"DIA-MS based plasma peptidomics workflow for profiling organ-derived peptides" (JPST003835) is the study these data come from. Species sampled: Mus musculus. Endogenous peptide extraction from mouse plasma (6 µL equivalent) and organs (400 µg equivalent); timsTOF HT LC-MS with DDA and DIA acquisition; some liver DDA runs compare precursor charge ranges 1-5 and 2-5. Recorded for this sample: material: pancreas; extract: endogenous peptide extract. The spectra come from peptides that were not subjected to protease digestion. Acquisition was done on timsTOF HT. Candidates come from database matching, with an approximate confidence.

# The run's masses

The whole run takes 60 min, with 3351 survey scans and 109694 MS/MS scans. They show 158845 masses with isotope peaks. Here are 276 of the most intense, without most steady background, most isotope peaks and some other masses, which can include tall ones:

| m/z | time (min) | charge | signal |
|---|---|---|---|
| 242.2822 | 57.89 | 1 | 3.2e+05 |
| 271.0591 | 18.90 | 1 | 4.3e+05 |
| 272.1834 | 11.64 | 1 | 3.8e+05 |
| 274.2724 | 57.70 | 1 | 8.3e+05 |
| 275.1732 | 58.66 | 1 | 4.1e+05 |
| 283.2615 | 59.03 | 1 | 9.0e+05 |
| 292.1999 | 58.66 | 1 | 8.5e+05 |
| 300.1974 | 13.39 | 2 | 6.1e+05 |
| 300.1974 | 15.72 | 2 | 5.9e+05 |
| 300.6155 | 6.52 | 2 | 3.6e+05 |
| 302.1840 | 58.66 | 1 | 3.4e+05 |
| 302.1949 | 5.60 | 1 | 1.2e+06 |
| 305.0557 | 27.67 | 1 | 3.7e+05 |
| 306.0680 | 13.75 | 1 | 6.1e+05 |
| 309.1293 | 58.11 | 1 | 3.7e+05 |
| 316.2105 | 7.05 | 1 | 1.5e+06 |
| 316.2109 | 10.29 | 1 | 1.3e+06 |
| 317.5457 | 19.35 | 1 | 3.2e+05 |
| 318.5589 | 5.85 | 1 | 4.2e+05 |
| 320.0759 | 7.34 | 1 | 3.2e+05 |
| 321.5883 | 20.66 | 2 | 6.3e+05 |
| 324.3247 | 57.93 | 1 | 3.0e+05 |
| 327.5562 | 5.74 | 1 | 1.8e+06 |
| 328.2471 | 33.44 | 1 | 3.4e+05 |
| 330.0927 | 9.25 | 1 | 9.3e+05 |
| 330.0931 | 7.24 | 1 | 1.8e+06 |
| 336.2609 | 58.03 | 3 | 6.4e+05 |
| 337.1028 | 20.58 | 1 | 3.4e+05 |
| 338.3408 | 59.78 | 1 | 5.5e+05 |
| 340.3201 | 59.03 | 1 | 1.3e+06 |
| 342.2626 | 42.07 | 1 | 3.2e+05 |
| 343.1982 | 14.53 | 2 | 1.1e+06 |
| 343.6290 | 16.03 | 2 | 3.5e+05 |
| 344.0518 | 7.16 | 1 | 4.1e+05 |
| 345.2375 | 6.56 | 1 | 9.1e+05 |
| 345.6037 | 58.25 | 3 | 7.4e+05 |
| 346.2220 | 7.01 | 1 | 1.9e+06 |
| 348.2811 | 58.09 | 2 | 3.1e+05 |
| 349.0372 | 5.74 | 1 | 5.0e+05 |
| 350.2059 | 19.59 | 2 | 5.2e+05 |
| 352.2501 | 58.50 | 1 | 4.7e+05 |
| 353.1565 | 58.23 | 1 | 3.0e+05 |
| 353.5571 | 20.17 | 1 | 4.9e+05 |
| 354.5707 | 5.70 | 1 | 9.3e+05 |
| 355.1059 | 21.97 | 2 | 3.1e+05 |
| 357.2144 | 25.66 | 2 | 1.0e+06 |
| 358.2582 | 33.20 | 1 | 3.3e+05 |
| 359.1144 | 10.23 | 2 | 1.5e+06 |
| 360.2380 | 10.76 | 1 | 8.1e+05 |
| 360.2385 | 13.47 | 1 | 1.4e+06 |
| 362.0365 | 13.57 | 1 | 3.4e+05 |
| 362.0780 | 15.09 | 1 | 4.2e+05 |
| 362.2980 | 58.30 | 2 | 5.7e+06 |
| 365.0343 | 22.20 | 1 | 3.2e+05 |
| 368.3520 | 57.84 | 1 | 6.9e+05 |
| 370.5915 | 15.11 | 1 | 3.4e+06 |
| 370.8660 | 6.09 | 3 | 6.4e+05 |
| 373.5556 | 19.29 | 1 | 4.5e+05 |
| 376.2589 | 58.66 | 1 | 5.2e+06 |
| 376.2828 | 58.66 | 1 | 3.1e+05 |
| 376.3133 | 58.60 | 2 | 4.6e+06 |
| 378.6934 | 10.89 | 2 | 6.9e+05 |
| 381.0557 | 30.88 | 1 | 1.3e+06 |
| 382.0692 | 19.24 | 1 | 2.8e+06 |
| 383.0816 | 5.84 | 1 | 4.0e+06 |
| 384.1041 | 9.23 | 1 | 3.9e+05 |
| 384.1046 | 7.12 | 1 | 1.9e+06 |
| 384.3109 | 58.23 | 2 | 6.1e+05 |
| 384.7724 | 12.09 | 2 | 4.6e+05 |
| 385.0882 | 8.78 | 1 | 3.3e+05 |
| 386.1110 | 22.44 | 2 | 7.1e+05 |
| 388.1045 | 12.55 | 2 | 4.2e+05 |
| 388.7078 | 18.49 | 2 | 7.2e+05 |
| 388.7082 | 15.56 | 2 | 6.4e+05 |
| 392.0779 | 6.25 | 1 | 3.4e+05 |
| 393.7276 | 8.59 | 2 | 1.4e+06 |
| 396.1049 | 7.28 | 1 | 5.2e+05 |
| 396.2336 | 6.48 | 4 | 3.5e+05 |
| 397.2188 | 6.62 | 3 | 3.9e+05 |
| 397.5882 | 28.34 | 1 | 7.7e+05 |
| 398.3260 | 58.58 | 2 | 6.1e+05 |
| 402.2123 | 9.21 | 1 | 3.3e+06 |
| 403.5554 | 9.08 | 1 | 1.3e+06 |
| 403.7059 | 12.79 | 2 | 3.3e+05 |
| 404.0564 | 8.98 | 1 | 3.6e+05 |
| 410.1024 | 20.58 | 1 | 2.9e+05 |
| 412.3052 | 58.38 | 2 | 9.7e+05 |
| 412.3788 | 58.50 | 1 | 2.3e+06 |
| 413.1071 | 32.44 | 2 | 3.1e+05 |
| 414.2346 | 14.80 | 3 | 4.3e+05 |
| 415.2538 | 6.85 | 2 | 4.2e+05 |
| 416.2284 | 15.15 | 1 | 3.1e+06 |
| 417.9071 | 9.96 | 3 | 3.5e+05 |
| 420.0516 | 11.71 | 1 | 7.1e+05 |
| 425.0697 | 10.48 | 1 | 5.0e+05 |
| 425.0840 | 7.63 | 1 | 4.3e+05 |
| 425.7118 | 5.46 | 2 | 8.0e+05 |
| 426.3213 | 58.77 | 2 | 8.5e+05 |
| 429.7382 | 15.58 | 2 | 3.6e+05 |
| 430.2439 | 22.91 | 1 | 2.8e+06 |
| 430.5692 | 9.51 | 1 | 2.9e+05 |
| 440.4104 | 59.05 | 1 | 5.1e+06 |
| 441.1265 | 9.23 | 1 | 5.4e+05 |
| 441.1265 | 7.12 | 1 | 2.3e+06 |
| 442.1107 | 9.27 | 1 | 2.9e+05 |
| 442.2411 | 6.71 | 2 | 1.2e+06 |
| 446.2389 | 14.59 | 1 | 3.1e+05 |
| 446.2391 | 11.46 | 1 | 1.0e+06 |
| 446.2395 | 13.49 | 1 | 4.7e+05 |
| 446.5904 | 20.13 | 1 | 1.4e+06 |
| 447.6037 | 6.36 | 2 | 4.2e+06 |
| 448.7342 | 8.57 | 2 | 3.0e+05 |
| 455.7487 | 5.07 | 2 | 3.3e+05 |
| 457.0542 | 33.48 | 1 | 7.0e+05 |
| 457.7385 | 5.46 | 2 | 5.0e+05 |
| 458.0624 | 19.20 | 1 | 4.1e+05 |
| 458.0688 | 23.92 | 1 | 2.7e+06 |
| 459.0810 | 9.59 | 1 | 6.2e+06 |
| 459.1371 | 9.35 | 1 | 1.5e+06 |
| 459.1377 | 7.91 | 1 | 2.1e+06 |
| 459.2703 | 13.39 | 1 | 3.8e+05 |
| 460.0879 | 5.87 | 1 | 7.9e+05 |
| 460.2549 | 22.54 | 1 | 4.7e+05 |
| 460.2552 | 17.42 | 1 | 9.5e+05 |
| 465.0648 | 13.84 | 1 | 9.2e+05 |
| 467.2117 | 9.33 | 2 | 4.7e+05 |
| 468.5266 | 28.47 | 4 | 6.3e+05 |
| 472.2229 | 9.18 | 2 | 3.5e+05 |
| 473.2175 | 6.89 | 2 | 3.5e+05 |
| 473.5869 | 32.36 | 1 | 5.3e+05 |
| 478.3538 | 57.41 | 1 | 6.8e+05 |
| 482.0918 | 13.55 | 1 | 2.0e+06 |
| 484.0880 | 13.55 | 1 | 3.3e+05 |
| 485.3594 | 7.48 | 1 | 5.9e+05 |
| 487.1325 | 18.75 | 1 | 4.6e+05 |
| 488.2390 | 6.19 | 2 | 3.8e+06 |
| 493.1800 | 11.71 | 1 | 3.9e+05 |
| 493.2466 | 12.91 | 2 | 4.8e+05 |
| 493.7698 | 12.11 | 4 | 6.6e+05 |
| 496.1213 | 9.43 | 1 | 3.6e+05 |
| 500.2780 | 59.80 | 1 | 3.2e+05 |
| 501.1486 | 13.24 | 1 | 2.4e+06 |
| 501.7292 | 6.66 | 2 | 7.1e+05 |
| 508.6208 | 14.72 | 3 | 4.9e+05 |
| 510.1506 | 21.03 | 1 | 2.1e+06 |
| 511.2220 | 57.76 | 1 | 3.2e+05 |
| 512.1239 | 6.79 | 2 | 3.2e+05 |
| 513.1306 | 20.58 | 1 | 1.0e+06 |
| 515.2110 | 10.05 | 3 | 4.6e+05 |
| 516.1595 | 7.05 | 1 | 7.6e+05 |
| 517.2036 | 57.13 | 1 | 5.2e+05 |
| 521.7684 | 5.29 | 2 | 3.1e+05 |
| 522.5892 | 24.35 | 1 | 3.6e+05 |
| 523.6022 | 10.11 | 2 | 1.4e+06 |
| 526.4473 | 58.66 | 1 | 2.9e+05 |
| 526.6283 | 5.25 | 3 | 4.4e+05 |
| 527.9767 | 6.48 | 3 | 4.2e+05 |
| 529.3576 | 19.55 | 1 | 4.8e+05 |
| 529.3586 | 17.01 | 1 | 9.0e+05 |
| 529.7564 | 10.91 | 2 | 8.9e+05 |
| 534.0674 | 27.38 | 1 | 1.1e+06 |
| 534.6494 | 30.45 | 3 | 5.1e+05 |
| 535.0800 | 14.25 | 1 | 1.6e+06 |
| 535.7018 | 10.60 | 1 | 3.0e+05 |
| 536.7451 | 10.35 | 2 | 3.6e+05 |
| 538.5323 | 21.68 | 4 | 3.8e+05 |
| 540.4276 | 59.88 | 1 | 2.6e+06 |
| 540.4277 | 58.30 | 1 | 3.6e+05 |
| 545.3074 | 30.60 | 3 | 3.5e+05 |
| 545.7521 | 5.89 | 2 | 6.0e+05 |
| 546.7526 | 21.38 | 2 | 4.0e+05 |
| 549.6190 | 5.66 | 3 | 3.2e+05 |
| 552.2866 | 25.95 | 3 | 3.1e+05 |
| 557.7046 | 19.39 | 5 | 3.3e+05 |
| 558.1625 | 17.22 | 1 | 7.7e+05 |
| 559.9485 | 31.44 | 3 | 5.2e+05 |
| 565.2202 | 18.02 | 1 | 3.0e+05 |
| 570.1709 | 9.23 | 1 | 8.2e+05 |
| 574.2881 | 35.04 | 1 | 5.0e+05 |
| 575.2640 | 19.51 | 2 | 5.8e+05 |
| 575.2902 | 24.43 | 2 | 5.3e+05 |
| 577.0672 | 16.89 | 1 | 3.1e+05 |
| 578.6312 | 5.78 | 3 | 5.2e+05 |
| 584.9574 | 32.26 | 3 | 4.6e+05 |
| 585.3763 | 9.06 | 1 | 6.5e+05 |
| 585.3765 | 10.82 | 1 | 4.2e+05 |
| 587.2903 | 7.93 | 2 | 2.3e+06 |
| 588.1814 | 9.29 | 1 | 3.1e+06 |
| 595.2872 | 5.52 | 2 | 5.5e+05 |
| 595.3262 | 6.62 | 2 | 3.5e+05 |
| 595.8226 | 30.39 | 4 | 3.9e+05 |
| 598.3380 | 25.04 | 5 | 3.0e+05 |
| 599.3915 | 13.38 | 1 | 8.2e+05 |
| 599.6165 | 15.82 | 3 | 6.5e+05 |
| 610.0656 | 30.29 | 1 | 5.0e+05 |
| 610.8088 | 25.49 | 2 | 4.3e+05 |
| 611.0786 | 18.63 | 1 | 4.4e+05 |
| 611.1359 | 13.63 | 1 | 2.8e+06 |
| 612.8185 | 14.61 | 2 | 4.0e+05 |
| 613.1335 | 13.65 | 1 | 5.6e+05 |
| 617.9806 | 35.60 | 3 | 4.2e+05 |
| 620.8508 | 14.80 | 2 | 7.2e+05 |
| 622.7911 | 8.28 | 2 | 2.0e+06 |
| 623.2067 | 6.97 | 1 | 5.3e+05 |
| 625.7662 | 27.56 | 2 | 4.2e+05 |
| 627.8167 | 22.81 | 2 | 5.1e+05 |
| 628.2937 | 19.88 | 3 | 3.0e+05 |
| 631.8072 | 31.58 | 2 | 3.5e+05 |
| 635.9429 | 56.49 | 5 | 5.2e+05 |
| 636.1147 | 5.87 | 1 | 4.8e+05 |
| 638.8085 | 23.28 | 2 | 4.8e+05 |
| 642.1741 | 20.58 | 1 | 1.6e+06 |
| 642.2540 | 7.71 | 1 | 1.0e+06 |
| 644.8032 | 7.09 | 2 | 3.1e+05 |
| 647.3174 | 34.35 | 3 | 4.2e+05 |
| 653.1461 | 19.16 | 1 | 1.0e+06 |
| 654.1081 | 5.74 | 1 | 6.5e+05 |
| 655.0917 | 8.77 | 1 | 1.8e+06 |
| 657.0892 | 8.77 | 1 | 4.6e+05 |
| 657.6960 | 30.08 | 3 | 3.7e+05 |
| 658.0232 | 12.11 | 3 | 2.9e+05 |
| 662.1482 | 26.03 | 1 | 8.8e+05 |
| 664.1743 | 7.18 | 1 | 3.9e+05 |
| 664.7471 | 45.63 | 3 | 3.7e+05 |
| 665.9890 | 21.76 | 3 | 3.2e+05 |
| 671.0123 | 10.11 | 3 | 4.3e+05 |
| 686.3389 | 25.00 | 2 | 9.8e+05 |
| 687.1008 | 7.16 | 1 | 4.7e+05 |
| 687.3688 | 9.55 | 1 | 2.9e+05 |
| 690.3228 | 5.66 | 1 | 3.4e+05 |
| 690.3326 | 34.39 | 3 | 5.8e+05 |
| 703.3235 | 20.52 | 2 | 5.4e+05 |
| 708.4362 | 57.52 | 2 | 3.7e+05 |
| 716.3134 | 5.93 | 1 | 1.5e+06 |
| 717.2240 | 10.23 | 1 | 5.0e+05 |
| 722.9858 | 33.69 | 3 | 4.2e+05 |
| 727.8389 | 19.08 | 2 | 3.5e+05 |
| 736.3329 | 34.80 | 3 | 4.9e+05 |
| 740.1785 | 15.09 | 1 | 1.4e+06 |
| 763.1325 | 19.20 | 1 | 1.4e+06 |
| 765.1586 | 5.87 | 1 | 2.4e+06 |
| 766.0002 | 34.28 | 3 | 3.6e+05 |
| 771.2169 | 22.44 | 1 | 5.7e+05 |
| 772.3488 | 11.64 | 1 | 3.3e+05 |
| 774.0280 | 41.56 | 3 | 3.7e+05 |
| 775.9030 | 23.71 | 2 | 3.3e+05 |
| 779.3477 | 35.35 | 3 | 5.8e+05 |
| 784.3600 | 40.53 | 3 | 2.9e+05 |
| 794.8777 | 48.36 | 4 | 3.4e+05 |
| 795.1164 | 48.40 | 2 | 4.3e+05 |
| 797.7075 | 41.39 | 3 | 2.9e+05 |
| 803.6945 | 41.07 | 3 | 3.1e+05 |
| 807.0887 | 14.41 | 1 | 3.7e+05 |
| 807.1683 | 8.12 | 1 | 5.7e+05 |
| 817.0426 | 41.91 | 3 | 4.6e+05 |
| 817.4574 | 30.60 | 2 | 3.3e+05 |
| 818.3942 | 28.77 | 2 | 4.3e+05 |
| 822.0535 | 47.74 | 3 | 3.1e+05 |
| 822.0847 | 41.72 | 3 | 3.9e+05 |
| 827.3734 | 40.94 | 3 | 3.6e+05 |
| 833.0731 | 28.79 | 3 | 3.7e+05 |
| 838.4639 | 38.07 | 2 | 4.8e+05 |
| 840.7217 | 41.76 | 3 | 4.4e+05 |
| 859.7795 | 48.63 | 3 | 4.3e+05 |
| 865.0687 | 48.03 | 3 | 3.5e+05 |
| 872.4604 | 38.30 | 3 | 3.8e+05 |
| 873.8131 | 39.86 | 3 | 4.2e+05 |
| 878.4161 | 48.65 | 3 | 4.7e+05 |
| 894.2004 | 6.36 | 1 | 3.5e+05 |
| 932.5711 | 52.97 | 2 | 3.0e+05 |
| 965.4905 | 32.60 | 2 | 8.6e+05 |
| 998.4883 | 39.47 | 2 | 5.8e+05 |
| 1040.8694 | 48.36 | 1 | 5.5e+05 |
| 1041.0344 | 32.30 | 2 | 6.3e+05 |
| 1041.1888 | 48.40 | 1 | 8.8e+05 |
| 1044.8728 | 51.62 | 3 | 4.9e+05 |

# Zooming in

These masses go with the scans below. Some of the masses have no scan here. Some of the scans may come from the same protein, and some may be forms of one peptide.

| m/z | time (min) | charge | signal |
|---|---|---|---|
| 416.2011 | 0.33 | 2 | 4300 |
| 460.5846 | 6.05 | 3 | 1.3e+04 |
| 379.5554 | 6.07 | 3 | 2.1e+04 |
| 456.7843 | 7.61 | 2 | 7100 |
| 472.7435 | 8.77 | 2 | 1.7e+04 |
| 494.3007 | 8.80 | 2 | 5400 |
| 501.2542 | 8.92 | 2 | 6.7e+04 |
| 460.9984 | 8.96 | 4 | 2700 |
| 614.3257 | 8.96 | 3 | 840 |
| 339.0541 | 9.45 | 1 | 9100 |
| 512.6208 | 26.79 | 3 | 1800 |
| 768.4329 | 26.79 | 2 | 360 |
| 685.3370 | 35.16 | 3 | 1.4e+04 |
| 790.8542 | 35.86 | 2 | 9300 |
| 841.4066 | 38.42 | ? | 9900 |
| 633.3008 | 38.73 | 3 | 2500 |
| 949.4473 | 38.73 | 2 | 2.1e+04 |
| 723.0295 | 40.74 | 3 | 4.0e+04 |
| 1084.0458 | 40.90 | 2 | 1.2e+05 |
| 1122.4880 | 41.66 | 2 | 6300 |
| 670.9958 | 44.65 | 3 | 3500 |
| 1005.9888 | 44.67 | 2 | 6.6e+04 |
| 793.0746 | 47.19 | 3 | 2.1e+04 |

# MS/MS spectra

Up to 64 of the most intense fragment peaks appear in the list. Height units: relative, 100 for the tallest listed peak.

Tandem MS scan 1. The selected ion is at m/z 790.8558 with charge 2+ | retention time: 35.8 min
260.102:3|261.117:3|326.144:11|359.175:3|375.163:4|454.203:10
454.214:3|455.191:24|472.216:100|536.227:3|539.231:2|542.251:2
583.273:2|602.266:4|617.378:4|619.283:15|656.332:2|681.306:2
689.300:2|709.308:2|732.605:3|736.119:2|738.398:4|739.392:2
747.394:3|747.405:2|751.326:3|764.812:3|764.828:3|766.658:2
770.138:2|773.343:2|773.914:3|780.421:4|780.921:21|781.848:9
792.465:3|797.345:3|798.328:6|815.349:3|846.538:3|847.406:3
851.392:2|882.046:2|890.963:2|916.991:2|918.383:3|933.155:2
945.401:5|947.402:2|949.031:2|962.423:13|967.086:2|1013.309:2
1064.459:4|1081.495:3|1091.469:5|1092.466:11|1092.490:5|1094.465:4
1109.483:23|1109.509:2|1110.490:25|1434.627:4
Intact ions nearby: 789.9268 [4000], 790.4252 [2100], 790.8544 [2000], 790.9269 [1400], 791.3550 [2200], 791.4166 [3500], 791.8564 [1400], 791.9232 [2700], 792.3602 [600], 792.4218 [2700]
Annotation:
472.216  y5
1110.490  b9 13C
455.191  y5-NH3
1109.483  b9
619.283  y6
962.423  b8
1092.466  b9-NH3
326.144  PNGG internal
781.848  prec-H2O 2+
798.328  b7-NH3
945.401  b8-NH3
1091.469  b9-H2O
1434.627  b13
602.266  y6-NH3
375.163  y4
1081.495  a9
261.117  y3
536.227  b5-NH3
815.349  b7
359.175  b3
797.345  b7-H2O
260.102  b2
709.308  b13-NH3 2+
689.300  b12 2+
Candidate peptides:
1. QMVGHFDFFPNGGQ - 0.99
Protein: Inactive pancreatic lipase-related protein 1 (Pnliprp1, Q5BKQ4)

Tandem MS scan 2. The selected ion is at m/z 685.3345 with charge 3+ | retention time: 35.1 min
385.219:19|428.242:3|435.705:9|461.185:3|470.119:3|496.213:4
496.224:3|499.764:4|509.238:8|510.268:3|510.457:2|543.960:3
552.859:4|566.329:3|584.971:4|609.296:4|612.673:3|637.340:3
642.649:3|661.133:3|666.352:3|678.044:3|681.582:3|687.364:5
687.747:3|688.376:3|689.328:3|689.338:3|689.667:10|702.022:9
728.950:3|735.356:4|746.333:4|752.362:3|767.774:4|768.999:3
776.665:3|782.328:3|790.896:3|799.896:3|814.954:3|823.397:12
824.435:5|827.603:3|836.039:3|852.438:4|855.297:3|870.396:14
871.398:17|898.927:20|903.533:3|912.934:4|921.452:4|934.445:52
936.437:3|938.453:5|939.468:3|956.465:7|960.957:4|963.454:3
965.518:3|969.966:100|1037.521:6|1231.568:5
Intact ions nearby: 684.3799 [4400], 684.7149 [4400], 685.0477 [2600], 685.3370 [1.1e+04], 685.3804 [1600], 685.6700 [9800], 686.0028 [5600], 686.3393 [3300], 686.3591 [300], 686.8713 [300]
Annotation:
969.966  b18 2+
934.445  b17 2+
898.927  b16 2+
385.219  b3
870.396  b8
435.705  b8 2+
509.238  b9 2+
1037.521  y10
938.453  y9
1231.568  b11
960.957  b18-H2O 2+
510.268  y10-H2O 2+
790.896  b14 2+
Candidate peptides:
1. RLDPSDADFVDVIHTDAAP - 0.99
Protein: Inactive pancreatic lipase-related protein 1 (Pnliprp1, Q5BKQ4)

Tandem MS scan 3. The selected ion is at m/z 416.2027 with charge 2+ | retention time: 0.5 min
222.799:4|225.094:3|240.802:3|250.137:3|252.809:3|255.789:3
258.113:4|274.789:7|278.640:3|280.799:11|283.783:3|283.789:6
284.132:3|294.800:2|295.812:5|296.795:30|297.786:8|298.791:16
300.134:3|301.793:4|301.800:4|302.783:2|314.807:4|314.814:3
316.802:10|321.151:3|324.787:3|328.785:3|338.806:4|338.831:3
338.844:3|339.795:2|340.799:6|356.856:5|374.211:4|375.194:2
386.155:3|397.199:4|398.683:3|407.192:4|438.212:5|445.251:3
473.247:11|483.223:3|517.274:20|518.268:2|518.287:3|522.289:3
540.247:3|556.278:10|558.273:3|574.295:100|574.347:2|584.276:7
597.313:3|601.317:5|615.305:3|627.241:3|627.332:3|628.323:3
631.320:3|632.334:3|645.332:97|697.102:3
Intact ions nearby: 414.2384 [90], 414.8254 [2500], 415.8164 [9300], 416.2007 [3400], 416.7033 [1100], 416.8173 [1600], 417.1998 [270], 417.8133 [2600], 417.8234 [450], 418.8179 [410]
Annotation:
574.295  y6
645.332  y7
517.274  y5
556.278  y6-H2O
258.113  b3
407.192  prec-H2O 2+
321.151  b7-H2O 2+
558.273  b6
250.137  y5-H2O 2+
540.247  b6-H2O
627.332  y7-H2O
Candidate peptides:
1. GEAGSRTPG - 0.98
Protein: Inactive pancreatic lipase-related protein 1 (Pnliprp1, Q5BKQ4)

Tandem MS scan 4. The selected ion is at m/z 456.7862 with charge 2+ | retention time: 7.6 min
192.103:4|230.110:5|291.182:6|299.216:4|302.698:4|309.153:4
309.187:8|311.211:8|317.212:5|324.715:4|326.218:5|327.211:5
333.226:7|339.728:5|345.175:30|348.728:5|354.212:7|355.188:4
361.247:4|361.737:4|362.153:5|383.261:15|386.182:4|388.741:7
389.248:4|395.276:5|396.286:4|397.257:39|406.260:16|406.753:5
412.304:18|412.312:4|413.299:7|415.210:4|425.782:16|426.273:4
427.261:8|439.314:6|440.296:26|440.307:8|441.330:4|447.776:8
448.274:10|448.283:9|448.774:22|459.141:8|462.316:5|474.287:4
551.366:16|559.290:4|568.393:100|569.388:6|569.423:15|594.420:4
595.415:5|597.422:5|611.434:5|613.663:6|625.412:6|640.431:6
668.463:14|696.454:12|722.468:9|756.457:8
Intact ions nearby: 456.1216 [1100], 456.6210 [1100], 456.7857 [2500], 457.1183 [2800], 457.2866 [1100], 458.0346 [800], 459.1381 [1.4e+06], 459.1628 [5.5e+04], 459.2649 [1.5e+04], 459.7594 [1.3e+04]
Annotation:
568.393  b5
397.257  b8 2+
345.175  y4
440.296  b4
412.304  a4
551.366  b5-NH3
448.274  prec-NH3 2+
722.468  b7
447.776  prec-H2O 2+
756.457  y8
333.226  b6 2+
354.212  KPGA internal
388.741  b8-NH3 2+
230.110  y3-H2O
327.211  b3
299.216  a3
361.737  b7 2+
324.715  b6-NH3 2+
Candidate peptides:
1. RGIIKPGAT - 0.99
Protein: Inactive pancreatic lipase-related protein 1 (Pnliprp1, Q5BKQ4)

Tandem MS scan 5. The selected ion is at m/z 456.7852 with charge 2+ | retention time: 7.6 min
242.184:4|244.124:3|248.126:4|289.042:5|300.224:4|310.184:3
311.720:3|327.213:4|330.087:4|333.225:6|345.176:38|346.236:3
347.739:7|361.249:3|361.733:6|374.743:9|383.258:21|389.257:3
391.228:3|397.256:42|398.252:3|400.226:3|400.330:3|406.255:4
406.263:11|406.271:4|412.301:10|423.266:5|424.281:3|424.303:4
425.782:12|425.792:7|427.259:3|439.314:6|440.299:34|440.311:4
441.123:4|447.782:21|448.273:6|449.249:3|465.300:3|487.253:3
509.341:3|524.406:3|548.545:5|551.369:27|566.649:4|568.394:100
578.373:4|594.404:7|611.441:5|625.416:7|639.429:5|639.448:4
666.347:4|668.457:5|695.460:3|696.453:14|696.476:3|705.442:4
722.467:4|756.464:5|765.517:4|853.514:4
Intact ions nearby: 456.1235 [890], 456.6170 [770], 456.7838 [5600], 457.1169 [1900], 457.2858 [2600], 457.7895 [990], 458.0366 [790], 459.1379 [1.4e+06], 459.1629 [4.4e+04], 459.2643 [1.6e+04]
The same precursor as scan 4 and at about the same time. The peaks in common include that scan's b4, b5, b6 2+, b7, b7 2+, b8 2+, y4 and y8.
Annotation:
568.394  b5
397.256  b8 2+
345.176  y4
440.299  b4
551.369  b5-NH3
447.782  prec-H2O 2+
412.301  a4
361.733  b7 2+
448.273  prec-NH3 2+
333.225  b6 2+
423.266  b4-NH3
756.464  y8
327.213  b3
242.184  IK internal
722.467  b7
705.442  b7-NH3
248.126  y3
310.184  b3-NH3
Candidate peptides:
1. RGIIKPGAT - 0.99
Protein: Inactive pancreatic lipase-related protein 1 (Pnliprp1, Q5BKQ4)

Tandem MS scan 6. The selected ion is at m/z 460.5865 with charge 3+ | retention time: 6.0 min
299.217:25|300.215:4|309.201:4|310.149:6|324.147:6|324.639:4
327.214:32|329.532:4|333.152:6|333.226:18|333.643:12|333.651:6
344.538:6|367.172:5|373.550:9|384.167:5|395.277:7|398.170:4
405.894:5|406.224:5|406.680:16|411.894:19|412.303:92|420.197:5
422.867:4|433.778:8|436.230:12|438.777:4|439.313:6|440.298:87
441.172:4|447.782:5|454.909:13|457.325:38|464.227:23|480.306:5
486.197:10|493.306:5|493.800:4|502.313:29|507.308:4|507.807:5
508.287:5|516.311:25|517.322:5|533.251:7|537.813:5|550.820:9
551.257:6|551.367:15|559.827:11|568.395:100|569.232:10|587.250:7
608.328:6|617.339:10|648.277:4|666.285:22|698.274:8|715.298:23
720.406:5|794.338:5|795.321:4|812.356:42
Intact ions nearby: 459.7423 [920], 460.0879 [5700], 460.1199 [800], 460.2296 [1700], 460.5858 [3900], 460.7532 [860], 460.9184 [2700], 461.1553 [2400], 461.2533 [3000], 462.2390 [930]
Relative to scan 4, the neutral mass is about 467.18 Da heavier. Recurring here: scan 4's b3, b4, b5 and b6 2+. Shifted by that mass: that scan's y4 to 812.356 (y8 here).
Annotation:
568.395  b5
412.303  a4
440.298  b4
812.356  y8
327.214  b3
516.311  b10 2+
299.217  a3
715.298  y7
464.227  PGATH internal
333.226  b6 2+
406.680  y8 2+
551.367  b5-NH3
454.909  prec-NH3 3+
559.827  b11 2+
486.197  y4
569.232  y5-H2O
550.820  b11-H2O 2+
698.274  y7-NH3
587.250  y5
310.149  ATH internal
551.257  PGATHS internal
608.328  b12-NH3 2+
367.172  GATH internal
794.338  y8-H2O
507.807  b10-H2O 2+ 13C
447.782  b9 2+
309.201  b3-H2O
507.308  b10-H2O 2+
438.777  b9-H2O 2+
398.170  y8-NH3 2+
795.321  y8-NH3
Candidate peptides:
1. RGIIKPGATHSNE - 0.99
Protein: Inactive pancreatic lipase-related protein 1 (Pnliprp1, Q5BKQ4)

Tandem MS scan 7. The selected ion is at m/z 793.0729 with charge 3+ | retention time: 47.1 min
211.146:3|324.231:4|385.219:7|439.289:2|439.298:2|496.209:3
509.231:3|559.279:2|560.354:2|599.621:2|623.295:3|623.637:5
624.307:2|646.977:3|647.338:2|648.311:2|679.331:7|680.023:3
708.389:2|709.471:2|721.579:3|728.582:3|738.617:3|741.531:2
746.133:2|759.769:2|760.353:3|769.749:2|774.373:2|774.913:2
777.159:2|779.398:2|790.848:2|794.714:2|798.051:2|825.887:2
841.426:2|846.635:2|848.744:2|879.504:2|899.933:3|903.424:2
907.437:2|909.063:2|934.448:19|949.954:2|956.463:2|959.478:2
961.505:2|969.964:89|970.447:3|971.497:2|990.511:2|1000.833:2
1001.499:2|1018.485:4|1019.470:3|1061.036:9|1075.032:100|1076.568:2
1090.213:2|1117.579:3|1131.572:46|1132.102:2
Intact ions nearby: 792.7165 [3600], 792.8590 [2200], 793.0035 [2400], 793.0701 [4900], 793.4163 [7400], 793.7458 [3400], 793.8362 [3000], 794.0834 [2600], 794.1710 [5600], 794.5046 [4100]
Relative to scan 2, the neutral mass is about 323.22 Da heavier. Recurring here: that scan's b3, b9 2+, b17 2+ and b18 2+.
Annotation:
1075.032  b20 2+
969.964  b18 2+
1131.572  b21 2+
934.448  b17 2+
385.219  b3
1018.485  b19 2+
509.231  b9 2+
211.146  y2-H2O
439.289  y4
841.426  b15 2+
Candidate peptides:
1. RLDPSDADFVDVIHTDAAPLIP - 0.90
Protein: Inactive pancreatic lipase-related protein 1 (Pnliprp1, Q5BKQ4)

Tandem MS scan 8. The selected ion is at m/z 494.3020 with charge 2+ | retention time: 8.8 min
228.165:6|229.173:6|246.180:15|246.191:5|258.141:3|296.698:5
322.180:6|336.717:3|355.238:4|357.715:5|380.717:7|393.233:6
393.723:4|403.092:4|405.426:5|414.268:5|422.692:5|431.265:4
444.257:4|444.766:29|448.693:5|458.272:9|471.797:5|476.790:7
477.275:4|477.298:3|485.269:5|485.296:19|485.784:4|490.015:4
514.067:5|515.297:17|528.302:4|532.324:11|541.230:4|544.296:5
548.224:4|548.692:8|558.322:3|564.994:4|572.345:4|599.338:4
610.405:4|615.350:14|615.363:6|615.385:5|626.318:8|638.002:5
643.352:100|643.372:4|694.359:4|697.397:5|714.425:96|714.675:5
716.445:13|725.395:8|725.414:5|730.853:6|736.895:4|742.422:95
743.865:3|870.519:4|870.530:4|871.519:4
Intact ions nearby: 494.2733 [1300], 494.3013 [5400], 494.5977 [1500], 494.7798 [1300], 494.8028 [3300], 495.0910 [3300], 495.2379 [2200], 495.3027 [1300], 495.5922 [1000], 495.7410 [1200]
Annotation:
643.352  b6
714.425  a7
742.422  b7
485.296  prec-H2O 2+
515.297  b5
246.180  y2
458.272  b4
725.395  b7-NH3
626.318  b6-NH3
322.180  b6 2+
485.784  prec-NH3 2+
870.519  b8
Candidate peptides:
1. RTVTGQVKV - 0.98
Protein: Inactive pancreatic lipase-related protein 1 (Pnliprp1, Q5BKQ4)

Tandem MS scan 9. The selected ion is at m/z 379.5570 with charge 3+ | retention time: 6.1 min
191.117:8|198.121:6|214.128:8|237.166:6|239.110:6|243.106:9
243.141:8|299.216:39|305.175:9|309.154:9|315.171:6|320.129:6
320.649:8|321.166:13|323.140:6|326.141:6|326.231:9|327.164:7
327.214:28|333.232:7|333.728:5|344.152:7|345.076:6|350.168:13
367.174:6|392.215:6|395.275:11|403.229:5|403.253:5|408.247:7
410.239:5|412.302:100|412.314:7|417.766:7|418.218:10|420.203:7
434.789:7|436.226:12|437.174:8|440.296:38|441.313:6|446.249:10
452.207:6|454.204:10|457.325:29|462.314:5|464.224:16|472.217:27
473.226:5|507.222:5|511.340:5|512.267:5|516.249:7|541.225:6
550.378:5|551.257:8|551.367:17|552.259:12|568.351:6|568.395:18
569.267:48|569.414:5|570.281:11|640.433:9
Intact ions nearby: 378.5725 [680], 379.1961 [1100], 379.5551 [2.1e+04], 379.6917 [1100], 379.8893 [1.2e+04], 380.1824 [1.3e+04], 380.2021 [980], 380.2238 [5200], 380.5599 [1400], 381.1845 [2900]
Relative to scan 4, this peptide measures about 224.09 Da heavier. The peaks in common include that scan's b3, b4, b5 and b6 2+. Moved by the same mass: that scan's y4 to 569.267 (y6 here).
Annotation:
412.302  a4
569.267  y6
299.216  a3
440.296  b4
327.214  b3
472.217  y5
568.395  b5
551.367  b5-NH3
464.224  PGATH internal
454.204  y5-H2O
243.106  y2
214.128  b2
551.257  y6-H2O
344.152  y3
327.164  PGAT internal
333.232  b6 2+
326.141  y3-H2O
367.174  GATH internal
550.378  b5-H2O
Candidate peptides:
1. RGIIKPGATHS - 0.99
Protein: Inactive pancreatic lipase-related protein 1 (Pnliprp1, Q5BKQ4)

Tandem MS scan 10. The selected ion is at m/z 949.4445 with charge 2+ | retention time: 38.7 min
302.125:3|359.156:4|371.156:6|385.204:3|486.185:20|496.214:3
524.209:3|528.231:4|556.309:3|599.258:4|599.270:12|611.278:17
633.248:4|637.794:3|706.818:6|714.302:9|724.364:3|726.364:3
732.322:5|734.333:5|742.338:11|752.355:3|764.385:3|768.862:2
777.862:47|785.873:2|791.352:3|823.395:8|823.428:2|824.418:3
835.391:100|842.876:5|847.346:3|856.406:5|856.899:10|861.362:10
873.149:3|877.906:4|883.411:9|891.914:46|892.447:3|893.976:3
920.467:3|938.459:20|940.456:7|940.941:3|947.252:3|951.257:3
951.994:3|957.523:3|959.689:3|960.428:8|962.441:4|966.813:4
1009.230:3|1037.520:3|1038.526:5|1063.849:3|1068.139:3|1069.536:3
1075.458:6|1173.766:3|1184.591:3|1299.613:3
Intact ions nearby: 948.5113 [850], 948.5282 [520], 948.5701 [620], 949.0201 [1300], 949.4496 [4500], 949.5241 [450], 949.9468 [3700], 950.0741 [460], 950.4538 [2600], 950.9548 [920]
Compared with scan 2, the neutral mass is about 156.11 Da lighter. Shared peaks include that scan's y9 and y10. Moved by the same mass, divided by the ion's charge: that scan's b8 to 714.302 (b7 here), b11 to 1075.458 (b10 here), b17 2+ to 856.406 (b16 2+ here), b18 2+ to 891.914 (b17 2+ here).
Annotation:
835.391  y16 2+
777.862  y15-H2O 2+
891.914  b17 2+
486.185  PSDAD internal
938.459  y9
611.278  y6
599.270  b6
861.362  b8
714.302  b7
960.428  b9
940.456  prec-H2O 2+
1075.458  b10
371.156  PSDA internal
856.406  b16 2+
734.333  y14-H2O 2+
528.231  b5
633.248  PSDADF internal
359.156  TDAA internal
724.364  y7
1299.613  y12
940.941  prec-NH3 2+
1184.591  y11
1037.520  y10
823.428  y8
Candidate peptides:
1. LDPSDADFVDVIHTDAAP - 0.99
Protein: Inactive pancreatic lipase-related protein 1 (Pnliprp1, Q5BKQ4)

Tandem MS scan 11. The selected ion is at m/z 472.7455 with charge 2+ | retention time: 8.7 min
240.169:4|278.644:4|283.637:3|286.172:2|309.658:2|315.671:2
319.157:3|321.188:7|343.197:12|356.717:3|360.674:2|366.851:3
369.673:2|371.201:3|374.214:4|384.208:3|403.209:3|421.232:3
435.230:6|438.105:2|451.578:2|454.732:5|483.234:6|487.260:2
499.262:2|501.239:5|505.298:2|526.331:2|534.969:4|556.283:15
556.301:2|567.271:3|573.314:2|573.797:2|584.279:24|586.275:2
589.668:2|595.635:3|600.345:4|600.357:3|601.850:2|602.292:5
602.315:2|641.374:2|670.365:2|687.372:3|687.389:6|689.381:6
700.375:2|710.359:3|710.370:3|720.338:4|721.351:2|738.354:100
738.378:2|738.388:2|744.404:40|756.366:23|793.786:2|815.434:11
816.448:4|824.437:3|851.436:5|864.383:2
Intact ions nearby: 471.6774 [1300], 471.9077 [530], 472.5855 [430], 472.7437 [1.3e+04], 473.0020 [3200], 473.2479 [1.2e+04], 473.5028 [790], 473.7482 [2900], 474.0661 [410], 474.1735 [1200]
Annotation:
738.354  b8-H2O
744.404  y8
584.279  b6-H2O
756.366  b8
343.197  y4
815.434  y9
435.230  b9 2+
483.234  b5-H2O
851.436  b9-H2O
602.292  b6
501.239  b5
600.345  y6
687.372  y7
369.673  b8-H2O 2+
670.365  y7-NH3
Candidate peptides:
1. EAGSRTPGLG - 0.99
Protein: Inactive pancreatic lipase-related protein 1 (Pnliprp1, Q5BKQ4)

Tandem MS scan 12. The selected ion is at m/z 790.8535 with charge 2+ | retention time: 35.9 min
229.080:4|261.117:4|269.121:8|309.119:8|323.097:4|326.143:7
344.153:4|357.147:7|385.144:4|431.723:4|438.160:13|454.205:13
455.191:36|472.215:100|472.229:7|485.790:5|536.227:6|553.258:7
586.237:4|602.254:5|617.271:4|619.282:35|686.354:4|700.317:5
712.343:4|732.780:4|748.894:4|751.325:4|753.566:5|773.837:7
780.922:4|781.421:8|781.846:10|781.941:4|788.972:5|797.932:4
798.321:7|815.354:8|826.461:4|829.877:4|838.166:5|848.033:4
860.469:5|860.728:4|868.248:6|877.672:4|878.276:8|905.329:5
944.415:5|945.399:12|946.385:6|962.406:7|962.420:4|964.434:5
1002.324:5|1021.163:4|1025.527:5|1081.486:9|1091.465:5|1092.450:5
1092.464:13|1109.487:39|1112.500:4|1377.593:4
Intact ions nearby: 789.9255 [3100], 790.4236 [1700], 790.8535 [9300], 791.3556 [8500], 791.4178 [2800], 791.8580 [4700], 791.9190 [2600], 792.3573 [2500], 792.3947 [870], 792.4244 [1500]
Same precursor as scan 1 and at about the same time. Shared peaks include that scan's b7, b8, b9, y3, y5 and y6.
Annotation:
472.215  y5
1109.487  b9
455.191  y5-NH3
619.282  y6
1092.464  b9-NH3
945.399  b8-NH3
781.846  prec-H2O 2+
1081.486  a9
815.354  b7
798.321  b7-NH3
553.258  b5
536.227  b5-NH3
602.254  y6-NH3
944.415  b8-H2O
1091.465  b9-H2O
700.317  b6
261.117  y3
962.420  b8
1377.593  b12
Candidate peptides:
1. QMVGHFDFFPNGGQ - 0.99
Protein: Inactive pancreatic lipase-related protein 1 (Pnliprp1, Q5BKQ4)

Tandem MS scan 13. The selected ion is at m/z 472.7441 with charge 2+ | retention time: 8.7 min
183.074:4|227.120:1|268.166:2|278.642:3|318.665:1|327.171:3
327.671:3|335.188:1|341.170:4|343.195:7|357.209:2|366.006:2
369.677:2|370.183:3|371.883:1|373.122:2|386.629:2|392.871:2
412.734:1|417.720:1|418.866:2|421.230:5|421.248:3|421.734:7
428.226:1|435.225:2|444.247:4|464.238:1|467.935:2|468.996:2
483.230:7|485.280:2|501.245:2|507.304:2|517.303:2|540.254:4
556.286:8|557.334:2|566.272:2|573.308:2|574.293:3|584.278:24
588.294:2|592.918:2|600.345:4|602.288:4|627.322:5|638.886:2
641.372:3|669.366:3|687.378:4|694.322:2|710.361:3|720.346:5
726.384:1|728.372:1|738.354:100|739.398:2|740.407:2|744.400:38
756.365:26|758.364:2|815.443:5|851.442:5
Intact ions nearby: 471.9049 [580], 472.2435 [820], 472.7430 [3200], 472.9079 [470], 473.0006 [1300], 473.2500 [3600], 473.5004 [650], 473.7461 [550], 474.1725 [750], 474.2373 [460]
Same precursor as scan 11 and at about the same time. The peaks in common include scan 11's b6, b8, b9 2+, y4, y6, y7, y8 and y9.
Annotation:
738.354  b8-H2O
744.400  y8
756.365  b8
584.278  b6-H2O
483.230  b5-H2O
343.195  y4
815.443  y9
851.442  b9-H2O
600.345  y6
687.378  y7
341.170  b7-H2O 2+
444.247  y5
183.074  b2-H2O
602.288  b6
669.366  y7-H2O
574.293  a6
369.677  b8-H2O 2+
435.225  b9 2+
268.166  PGL internal
501.245  b5
464.238  prec-NH3 2+
335.188  y7-H2O 2+
726.384  y8-H2O
728.372  a8
Candidate peptides:
1. EAGSRTPGLG - 0.99
Protein: Inactive pancreatic lipase-related protein 1 (Pnliprp1, Q5BKQ4)

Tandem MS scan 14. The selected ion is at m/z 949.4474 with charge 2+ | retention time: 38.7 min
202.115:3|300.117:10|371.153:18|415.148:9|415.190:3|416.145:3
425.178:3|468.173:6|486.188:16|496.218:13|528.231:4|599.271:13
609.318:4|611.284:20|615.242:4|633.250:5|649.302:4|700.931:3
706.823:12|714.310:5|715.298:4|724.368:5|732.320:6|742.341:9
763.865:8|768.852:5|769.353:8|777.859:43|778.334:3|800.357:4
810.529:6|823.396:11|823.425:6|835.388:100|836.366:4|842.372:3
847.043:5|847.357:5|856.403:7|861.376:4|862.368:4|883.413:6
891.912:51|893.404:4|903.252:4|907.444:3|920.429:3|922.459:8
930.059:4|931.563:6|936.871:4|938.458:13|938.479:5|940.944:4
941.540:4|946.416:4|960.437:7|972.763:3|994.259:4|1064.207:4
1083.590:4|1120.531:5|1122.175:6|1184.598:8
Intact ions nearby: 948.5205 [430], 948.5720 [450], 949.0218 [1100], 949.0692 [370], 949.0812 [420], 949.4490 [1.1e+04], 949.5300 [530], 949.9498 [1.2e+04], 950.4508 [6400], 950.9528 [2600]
Same precursor as scan 10 and at about the same time. Recurring here: scan 10's b16 2+, b17 2+, y6, y7, y8, y9, y11 and y16 2+.
Annotation:
835.388  y16 2+
891.912  b17 2+
777.859  y15-H2O 2+
611.284  y6
486.188  PSDAD internal
938.458  y9
599.271  b6
415.148  DPSD internal
1184.598  y11
960.437  b9
856.403  b16 2+
823.425  y8
633.250  PSDADF internal
724.368  y7
940.944  prec-NH3 2+
861.376  b8
528.231  b5
425.178  HTDA internal
Candidate peptides:
1. LDPSDADFVDVIHTDAAP - 0.99
Protein: Inactive pancreatic lipase-related protein 1 (Pnliprp1, Q5BKQ4)

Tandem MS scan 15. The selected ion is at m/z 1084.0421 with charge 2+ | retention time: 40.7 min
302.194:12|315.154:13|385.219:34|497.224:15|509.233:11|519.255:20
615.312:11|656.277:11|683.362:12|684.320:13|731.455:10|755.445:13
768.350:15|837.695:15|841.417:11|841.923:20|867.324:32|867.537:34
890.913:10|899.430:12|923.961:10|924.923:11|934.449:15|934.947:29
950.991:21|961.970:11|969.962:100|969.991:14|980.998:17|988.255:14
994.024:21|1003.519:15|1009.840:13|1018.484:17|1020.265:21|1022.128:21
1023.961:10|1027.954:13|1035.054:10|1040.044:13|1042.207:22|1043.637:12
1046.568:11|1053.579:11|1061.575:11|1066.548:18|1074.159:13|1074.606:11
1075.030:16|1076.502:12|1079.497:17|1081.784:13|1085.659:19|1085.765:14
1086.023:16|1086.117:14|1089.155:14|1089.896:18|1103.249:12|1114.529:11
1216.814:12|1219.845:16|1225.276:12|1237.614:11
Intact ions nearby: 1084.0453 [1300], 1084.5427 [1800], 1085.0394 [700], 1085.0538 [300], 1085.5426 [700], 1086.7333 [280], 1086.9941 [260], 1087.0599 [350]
Against scan 2, the neutral mass is about 113.09 Da heavier. Shared peaks include scan 2's b3, b17 2+ and b18 2+.
Annotation:
969.962  b18 2+
385.219  b3
934.947  b17 2+ 13C
841.923  b15 2+ 13C
1018.484  b19 2+
1075.030  prec-H2O 2+
934.449  b17 2+
684.320  b6
841.417  b15 2+
Candidate peptides:
1. RLDPSDADFVDVIHTDAAPL - 0.90
Protein: Inactive pancreatic lipase-related protein 1 (Pnliprp1, Q5BKQ4)

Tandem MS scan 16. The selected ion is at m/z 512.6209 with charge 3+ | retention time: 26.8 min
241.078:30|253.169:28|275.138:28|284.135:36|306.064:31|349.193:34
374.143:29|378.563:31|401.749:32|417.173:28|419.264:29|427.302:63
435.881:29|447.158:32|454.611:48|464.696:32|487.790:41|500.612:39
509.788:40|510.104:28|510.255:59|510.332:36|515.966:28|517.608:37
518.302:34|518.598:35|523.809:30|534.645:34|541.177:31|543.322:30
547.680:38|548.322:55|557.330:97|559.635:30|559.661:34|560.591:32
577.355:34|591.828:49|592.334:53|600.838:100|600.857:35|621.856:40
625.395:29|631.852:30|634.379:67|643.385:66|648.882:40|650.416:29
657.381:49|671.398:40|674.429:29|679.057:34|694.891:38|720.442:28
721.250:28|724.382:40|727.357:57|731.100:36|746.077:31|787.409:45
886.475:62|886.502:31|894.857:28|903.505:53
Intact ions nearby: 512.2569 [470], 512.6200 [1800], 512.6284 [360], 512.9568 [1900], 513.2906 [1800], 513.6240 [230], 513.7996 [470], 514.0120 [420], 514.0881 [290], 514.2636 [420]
Annotation:
600.838  b12 2+
557.330  b11 2+
886.475  b9
548.322  b11-H2O 2+
592.334  b12-NH3 2+
657.381  b13 2+
591.828  b12-H2O 2+
787.409  b8
509.788  y10-NH3 2+
284.135  b3-NH3
518.302  y10 2+
Candidate peptides:
1. SGRTVTGQVKVSLFG - 0.90
Protein: Inactive pancreatic lipase-related protein 1 (Pnliprp1, Q5BKQ4)

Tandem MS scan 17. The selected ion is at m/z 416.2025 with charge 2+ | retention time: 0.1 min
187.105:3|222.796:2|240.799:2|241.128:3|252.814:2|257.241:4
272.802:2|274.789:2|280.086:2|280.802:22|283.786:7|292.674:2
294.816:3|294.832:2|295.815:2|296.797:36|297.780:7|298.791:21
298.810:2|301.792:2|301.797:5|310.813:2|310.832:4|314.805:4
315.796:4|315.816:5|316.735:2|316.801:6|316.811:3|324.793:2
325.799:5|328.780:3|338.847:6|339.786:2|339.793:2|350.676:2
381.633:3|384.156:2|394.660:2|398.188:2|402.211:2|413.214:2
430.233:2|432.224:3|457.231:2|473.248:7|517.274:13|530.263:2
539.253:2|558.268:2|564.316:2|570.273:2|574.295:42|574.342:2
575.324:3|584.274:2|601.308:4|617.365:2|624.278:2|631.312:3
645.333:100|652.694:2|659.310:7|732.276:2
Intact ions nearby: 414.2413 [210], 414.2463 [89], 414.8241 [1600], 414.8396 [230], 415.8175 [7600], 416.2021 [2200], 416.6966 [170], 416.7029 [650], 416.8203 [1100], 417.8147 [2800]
Same precursor as scan 3 and at about the same time. Shared peaks include scan 3's b6, y5, y6 and y7.
Annotation:
645.333  y7
574.295  y6
517.274  y5
659.310  b7
631.312  a7
413.214  y4-NH3
384.156  b5-H2O
558.268  b6
402.211  GSRT internal
Candidate peptides:
1. GEAGSRTPG - 0.99
Protein: Inactive pancreatic lipase-related protein 1 (Pnliprp1, Q5BKQ4)

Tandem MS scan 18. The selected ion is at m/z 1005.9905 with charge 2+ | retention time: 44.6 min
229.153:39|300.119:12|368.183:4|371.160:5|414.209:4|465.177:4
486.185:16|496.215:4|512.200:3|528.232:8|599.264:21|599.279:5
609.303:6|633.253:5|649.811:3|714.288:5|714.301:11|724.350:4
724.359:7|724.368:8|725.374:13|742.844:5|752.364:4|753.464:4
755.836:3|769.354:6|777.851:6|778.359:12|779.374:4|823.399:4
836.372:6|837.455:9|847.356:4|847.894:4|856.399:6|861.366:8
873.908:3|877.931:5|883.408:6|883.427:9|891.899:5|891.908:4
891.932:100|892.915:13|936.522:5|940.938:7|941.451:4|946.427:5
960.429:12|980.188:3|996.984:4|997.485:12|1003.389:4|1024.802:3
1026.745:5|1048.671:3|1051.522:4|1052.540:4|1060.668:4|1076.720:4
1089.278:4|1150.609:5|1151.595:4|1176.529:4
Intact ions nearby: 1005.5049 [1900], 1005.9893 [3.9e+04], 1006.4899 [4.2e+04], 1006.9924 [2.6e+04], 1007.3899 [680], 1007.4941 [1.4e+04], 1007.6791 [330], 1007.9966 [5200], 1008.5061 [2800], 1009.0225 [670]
Against scan 14, the neutral mass is about 113.09 Da heavier. Shared peaks include that scan's b5, b6, b8, b9, b16 2+ and b17 2+. Moved by the same mass, divided by the ion's charge: scan 14's y6 to 724.359 (y7 here), y7 to 837.455 (y8 here), y8 to 936.522 (y9 here), y9 to 1051.522 (y10 here), y16 2+ to 891.932 (y17 2+ here).
Annotation:
891.932  y17 2+
229.153  y2
599.264  b6
486.185  PSDAD internal
960.429  b9
300.119  DPS internal
997.485  prec-NH3 2+
837.455  y8
861.366  b8
528.232  b5
724.359  y7
856.399  b16 2+
936.522  y9
633.253  PSDADF internal
714.288  b7
1150.609  y11
891.908  b17 2+
996.984  prec-H2O 2+
1051.522  y10
Candidate peptides:
1. LDPSDADFVDVIHTDAAPL - 0.99
Protein: Inactive pancreatic lipase-related protein 1 (Pnliprp1, Q5BKQ4)

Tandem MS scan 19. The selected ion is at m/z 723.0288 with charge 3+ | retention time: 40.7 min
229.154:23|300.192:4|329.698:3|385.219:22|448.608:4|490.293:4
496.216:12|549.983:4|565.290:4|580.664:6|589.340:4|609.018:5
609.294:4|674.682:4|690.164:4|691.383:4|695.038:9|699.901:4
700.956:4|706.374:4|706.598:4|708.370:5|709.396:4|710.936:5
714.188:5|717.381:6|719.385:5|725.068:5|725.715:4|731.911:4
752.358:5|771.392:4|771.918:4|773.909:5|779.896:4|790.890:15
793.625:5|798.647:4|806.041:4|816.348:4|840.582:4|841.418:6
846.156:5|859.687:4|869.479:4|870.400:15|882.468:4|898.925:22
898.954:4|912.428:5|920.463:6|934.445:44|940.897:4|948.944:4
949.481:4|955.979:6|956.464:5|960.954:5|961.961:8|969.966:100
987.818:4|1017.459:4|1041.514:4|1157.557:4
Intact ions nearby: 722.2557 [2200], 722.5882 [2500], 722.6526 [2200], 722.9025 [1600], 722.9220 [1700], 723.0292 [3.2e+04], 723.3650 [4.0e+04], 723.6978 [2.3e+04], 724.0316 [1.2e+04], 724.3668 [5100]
Same neutral mass as scan 15, at another charge and at about the same time. The peaks in common include that scan's b3, b15 2+, b17 2+ and b18 2+.
Annotation:
969.966  b18 2+
934.445  b17 2+
229.154  y2
385.219  b3
898.925  b16 2+
870.400  b8
790.890  b14 2+
841.418  b15 2+
960.954  b18-H2O 2+
1017.459  b9
300.192  y3
Candidate peptides:
1. RLDPSDADFVDVIHTDAAPL - 0.90
Protein: Inactive pancreatic lipase-related protein 1 (Pnliprp1, Q5BKQ4)

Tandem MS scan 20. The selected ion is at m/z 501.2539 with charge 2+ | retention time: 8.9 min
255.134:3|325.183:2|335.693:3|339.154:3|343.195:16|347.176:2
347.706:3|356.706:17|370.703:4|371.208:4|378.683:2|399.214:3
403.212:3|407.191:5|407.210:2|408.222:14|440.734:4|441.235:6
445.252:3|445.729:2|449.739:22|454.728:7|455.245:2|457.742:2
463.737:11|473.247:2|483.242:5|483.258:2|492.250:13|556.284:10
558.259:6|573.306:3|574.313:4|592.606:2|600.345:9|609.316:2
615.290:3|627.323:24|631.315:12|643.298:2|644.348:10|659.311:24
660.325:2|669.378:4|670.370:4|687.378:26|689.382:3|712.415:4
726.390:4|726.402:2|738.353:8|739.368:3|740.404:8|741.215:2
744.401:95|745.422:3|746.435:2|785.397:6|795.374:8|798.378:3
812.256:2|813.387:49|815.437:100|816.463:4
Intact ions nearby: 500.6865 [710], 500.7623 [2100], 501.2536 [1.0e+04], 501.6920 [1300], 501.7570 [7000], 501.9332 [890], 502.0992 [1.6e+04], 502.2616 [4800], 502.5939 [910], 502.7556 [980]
Relative to scan 11, the neutral mass is about 57.02 Da heavier. The peaks in common include that scan's y4, y6, y7, y8 and y9. Shifted by that mass, divided by the ion's charge: that scan's b5 to 558.259 (b6 here), b6 to 659.311 (b7 here), b8 to 813.387 (b9 here), b9 2+ to 463.737 (b10 2+ here).
Annotation:
815.437  y9
744.401  y8
813.387  b9
687.378  y7
659.311  b7
343.195  y4
408.222  y9 2+
492.250  prec-H2O 2+
631.315  a7
463.737  b10 2+
600.345  y6
738.353  b8-H2O
795.374  b9-H2O
454.728  b10-H2O 2+
558.259  b6
407.191  b9 2+
726.390  y8-H2O
399.214  y9-H2O 2+
378.683  b8 2+
Candidate peptides:
1. GEAGSRTPGLG - 0.99
Protein: Inactive pancreatic lipase-related protein 1 (Pnliprp1, Q5BKQ4)

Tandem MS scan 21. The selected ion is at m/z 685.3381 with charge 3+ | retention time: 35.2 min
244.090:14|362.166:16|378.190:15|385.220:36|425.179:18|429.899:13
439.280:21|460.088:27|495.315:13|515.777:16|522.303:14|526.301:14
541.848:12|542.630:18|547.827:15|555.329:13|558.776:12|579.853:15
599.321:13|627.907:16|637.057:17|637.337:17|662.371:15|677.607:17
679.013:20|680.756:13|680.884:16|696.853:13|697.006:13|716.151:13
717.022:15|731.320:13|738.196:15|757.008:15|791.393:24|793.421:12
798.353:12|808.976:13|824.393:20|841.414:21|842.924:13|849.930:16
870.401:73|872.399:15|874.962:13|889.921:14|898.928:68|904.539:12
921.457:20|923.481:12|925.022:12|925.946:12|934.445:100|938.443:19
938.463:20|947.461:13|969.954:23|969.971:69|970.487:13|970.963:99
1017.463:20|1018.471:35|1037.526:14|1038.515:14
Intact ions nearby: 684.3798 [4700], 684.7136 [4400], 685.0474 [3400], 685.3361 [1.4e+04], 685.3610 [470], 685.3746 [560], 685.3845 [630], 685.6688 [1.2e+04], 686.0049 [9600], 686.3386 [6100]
Same precursor as scan 2 and at about the same time. Recurring here: that scan's b3, b8, b16 2+, b17 2+, b18 2+, y9 and y10.
Annotation:
934.445  b17 2+
870.401  b8
969.971  b18 2+
898.928  b16 2+
385.220  b3
841.414  b15 2+
938.463  y9
1017.463  b9
425.179  HTDA internal
378.190  b7 2+
889.921  b16-H2O 2+
1037.526  y10
925.946  b17-NH3 2+
558.776  b10 2+
Candidate peptides:
1. RLDPSDADFVDVIHTDAAP - 0.99
Protein: Inactive pancreatic lipase-related protein 1 (Pnliprp1, Q5BKQ4)

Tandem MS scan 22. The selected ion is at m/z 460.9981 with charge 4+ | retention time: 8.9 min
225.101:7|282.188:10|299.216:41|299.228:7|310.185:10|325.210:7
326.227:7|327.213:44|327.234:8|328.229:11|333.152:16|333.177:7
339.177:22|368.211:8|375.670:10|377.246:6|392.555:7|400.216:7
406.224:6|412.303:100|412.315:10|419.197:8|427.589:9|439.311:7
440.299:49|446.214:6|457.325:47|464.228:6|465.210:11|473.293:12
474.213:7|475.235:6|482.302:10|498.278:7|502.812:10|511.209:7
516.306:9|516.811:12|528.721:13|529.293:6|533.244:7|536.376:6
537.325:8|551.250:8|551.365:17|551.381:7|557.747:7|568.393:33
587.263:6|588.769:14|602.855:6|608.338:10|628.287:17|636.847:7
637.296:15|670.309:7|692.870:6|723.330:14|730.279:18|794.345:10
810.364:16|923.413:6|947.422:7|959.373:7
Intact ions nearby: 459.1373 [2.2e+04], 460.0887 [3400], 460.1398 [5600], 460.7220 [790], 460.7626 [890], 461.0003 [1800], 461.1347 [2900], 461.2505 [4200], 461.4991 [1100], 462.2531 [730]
Against scan 6, this peptide measures about 461.23 Da heavier. The peaks in common include that scan's b3, b4, b5 and b10 2+. Moved by the same mass, divided by the ion's charge: that scan's y4 to 947.422 (y8 here), y8 2+ to 637.296 (y12 2+ here).
Annotation:
412.303  a4
440.299  b4
327.213  b3
299.216  a3
568.393  b5
628.287  y12-H2O 2+
551.365  b5-NH3
810.364  y7
637.296  y12 2+
723.330  y6
588.769  y11 2+
465.210  y8-H2O 2+
608.338  b12-NH3 2+
310.185  b3-NH3
516.306  b10 2+
551.250  y10-H2O 2+
333.177  y3
947.422  y8
474.213  y8 2+
464.228  PGATH internal
Candidate peptides:
1. RGIIKPGATHSNEFDAK - 0.99
Protein: Inactive pancreatic lipase-related protein 1 (Pnliprp1, Q5BKQ4)

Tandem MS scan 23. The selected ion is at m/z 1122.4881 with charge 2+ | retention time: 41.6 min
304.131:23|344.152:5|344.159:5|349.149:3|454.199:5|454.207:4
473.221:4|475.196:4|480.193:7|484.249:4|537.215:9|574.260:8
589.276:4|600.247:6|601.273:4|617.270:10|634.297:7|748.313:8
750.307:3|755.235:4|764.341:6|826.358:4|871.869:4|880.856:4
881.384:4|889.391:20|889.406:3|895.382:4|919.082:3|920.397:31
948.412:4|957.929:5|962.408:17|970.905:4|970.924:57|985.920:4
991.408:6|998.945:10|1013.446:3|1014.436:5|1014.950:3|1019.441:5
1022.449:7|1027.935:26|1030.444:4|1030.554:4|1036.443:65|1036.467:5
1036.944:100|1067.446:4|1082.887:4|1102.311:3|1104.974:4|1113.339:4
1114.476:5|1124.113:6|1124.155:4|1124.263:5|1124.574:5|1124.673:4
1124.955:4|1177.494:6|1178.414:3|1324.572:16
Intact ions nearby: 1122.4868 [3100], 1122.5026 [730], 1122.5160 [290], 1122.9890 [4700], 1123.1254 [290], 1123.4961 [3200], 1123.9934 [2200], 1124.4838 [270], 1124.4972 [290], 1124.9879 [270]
Annotation:
1036.944  b18 2+ 13C
1036.443  b18 2+
970.924  b17 2+
920.397  y9
1027.935  b18-NH3 2+
304.131  y3
889.391  b16 2+
962.408  b17-NH3 2+
1324.572  b11
617.270  PNGGQY internal
574.260  b5
480.193  GQYM internal
1177.494  b10
344.159  b3
475.196  b4
1067.446  y10
473.221  NQMV internal
454.207  PNGGQ internal
1030.444  b9
1014.950  y18 2+
349.149  GQY internal
Candidate peptides:
1. TNQMVGHFDFFPNGGQYMPG - 0.99
Protein: Inactive pancreatic lipase-related protein 1 (Pnliprp1, Q5BKQ4)

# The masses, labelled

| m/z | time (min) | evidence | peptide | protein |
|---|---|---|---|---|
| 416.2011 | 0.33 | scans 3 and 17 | GEAGSRTPG | Pnliprp1 |
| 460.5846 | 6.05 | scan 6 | RGIIKPGATHSNE | Pnliprp1 |
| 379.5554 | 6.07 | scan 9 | RGIIKPGATHS | Pnliprp1 |
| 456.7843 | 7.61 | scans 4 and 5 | RGIIKPGAT | Pnliprp1 |
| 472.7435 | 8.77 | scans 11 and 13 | EAGSRTPGLG | Pnliprp1 |
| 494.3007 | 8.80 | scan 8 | RTVTGQVKV | Pnliprp1 |
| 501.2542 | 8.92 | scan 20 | GEAGSRTPGLG | Pnliprp1 |
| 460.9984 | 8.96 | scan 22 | RGIIKPGATHSNEFDAK | Pnliprp1 |
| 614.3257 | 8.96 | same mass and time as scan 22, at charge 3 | RGIIKPGATHSNEFDAK | Pnliprp1 |
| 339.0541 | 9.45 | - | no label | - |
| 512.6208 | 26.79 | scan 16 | SGRTVTGQVKVSLFG | Pnliprp1 |
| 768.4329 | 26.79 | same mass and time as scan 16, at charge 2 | SGRTVTGQVKVSLFG | Pnliprp1 |
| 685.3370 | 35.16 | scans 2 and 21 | RLDPSDADFVDVIHTDAAP | Pnliprp1 |
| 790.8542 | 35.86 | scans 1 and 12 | QMVGHFDFFPNGGQ | Pnliprp1 |
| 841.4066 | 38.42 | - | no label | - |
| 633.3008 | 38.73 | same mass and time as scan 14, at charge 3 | LDPSDADFVDVIHTDAAP | Pnliprp1 |
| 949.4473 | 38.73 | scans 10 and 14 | LDPSDADFVDVIHTDAAP | Pnliprp1 |
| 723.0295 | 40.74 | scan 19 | RLDPSDADFVDVIHTDAAPL | Pnliprp1 |
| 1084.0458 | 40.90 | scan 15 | RLDPSDADFVDVIHTDAAPL | Pnliprp1 |
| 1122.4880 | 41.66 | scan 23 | TNQMVGHFDFFPNGGQYMPG | Pnliprp1 |
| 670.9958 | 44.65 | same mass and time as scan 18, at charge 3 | LDPSDADFVDVIHTDAAPL | Pnliprp1 |
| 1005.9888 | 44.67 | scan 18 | LDPSDADFVDVIHTDAAPL | Pnliprp1 |
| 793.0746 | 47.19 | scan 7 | RLDPSDADFVDVIHTDAAPLIP | Pnliprp1 |

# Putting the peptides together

- Scans 1, 2, 3, 4, 5, 6, 7, 8, 9, 10, 11, 12, 13, 14, 15, 16, 17, 18, 19, 20, 21, 22 and 23: 16 peptides of Inactive pancreatic lipase-related protein 1 (Pnliprp1, Q5BKQ4). These scans cover residues 178-188, 208-229, 235-254, 365-379 and 391-407 of its 473 residues.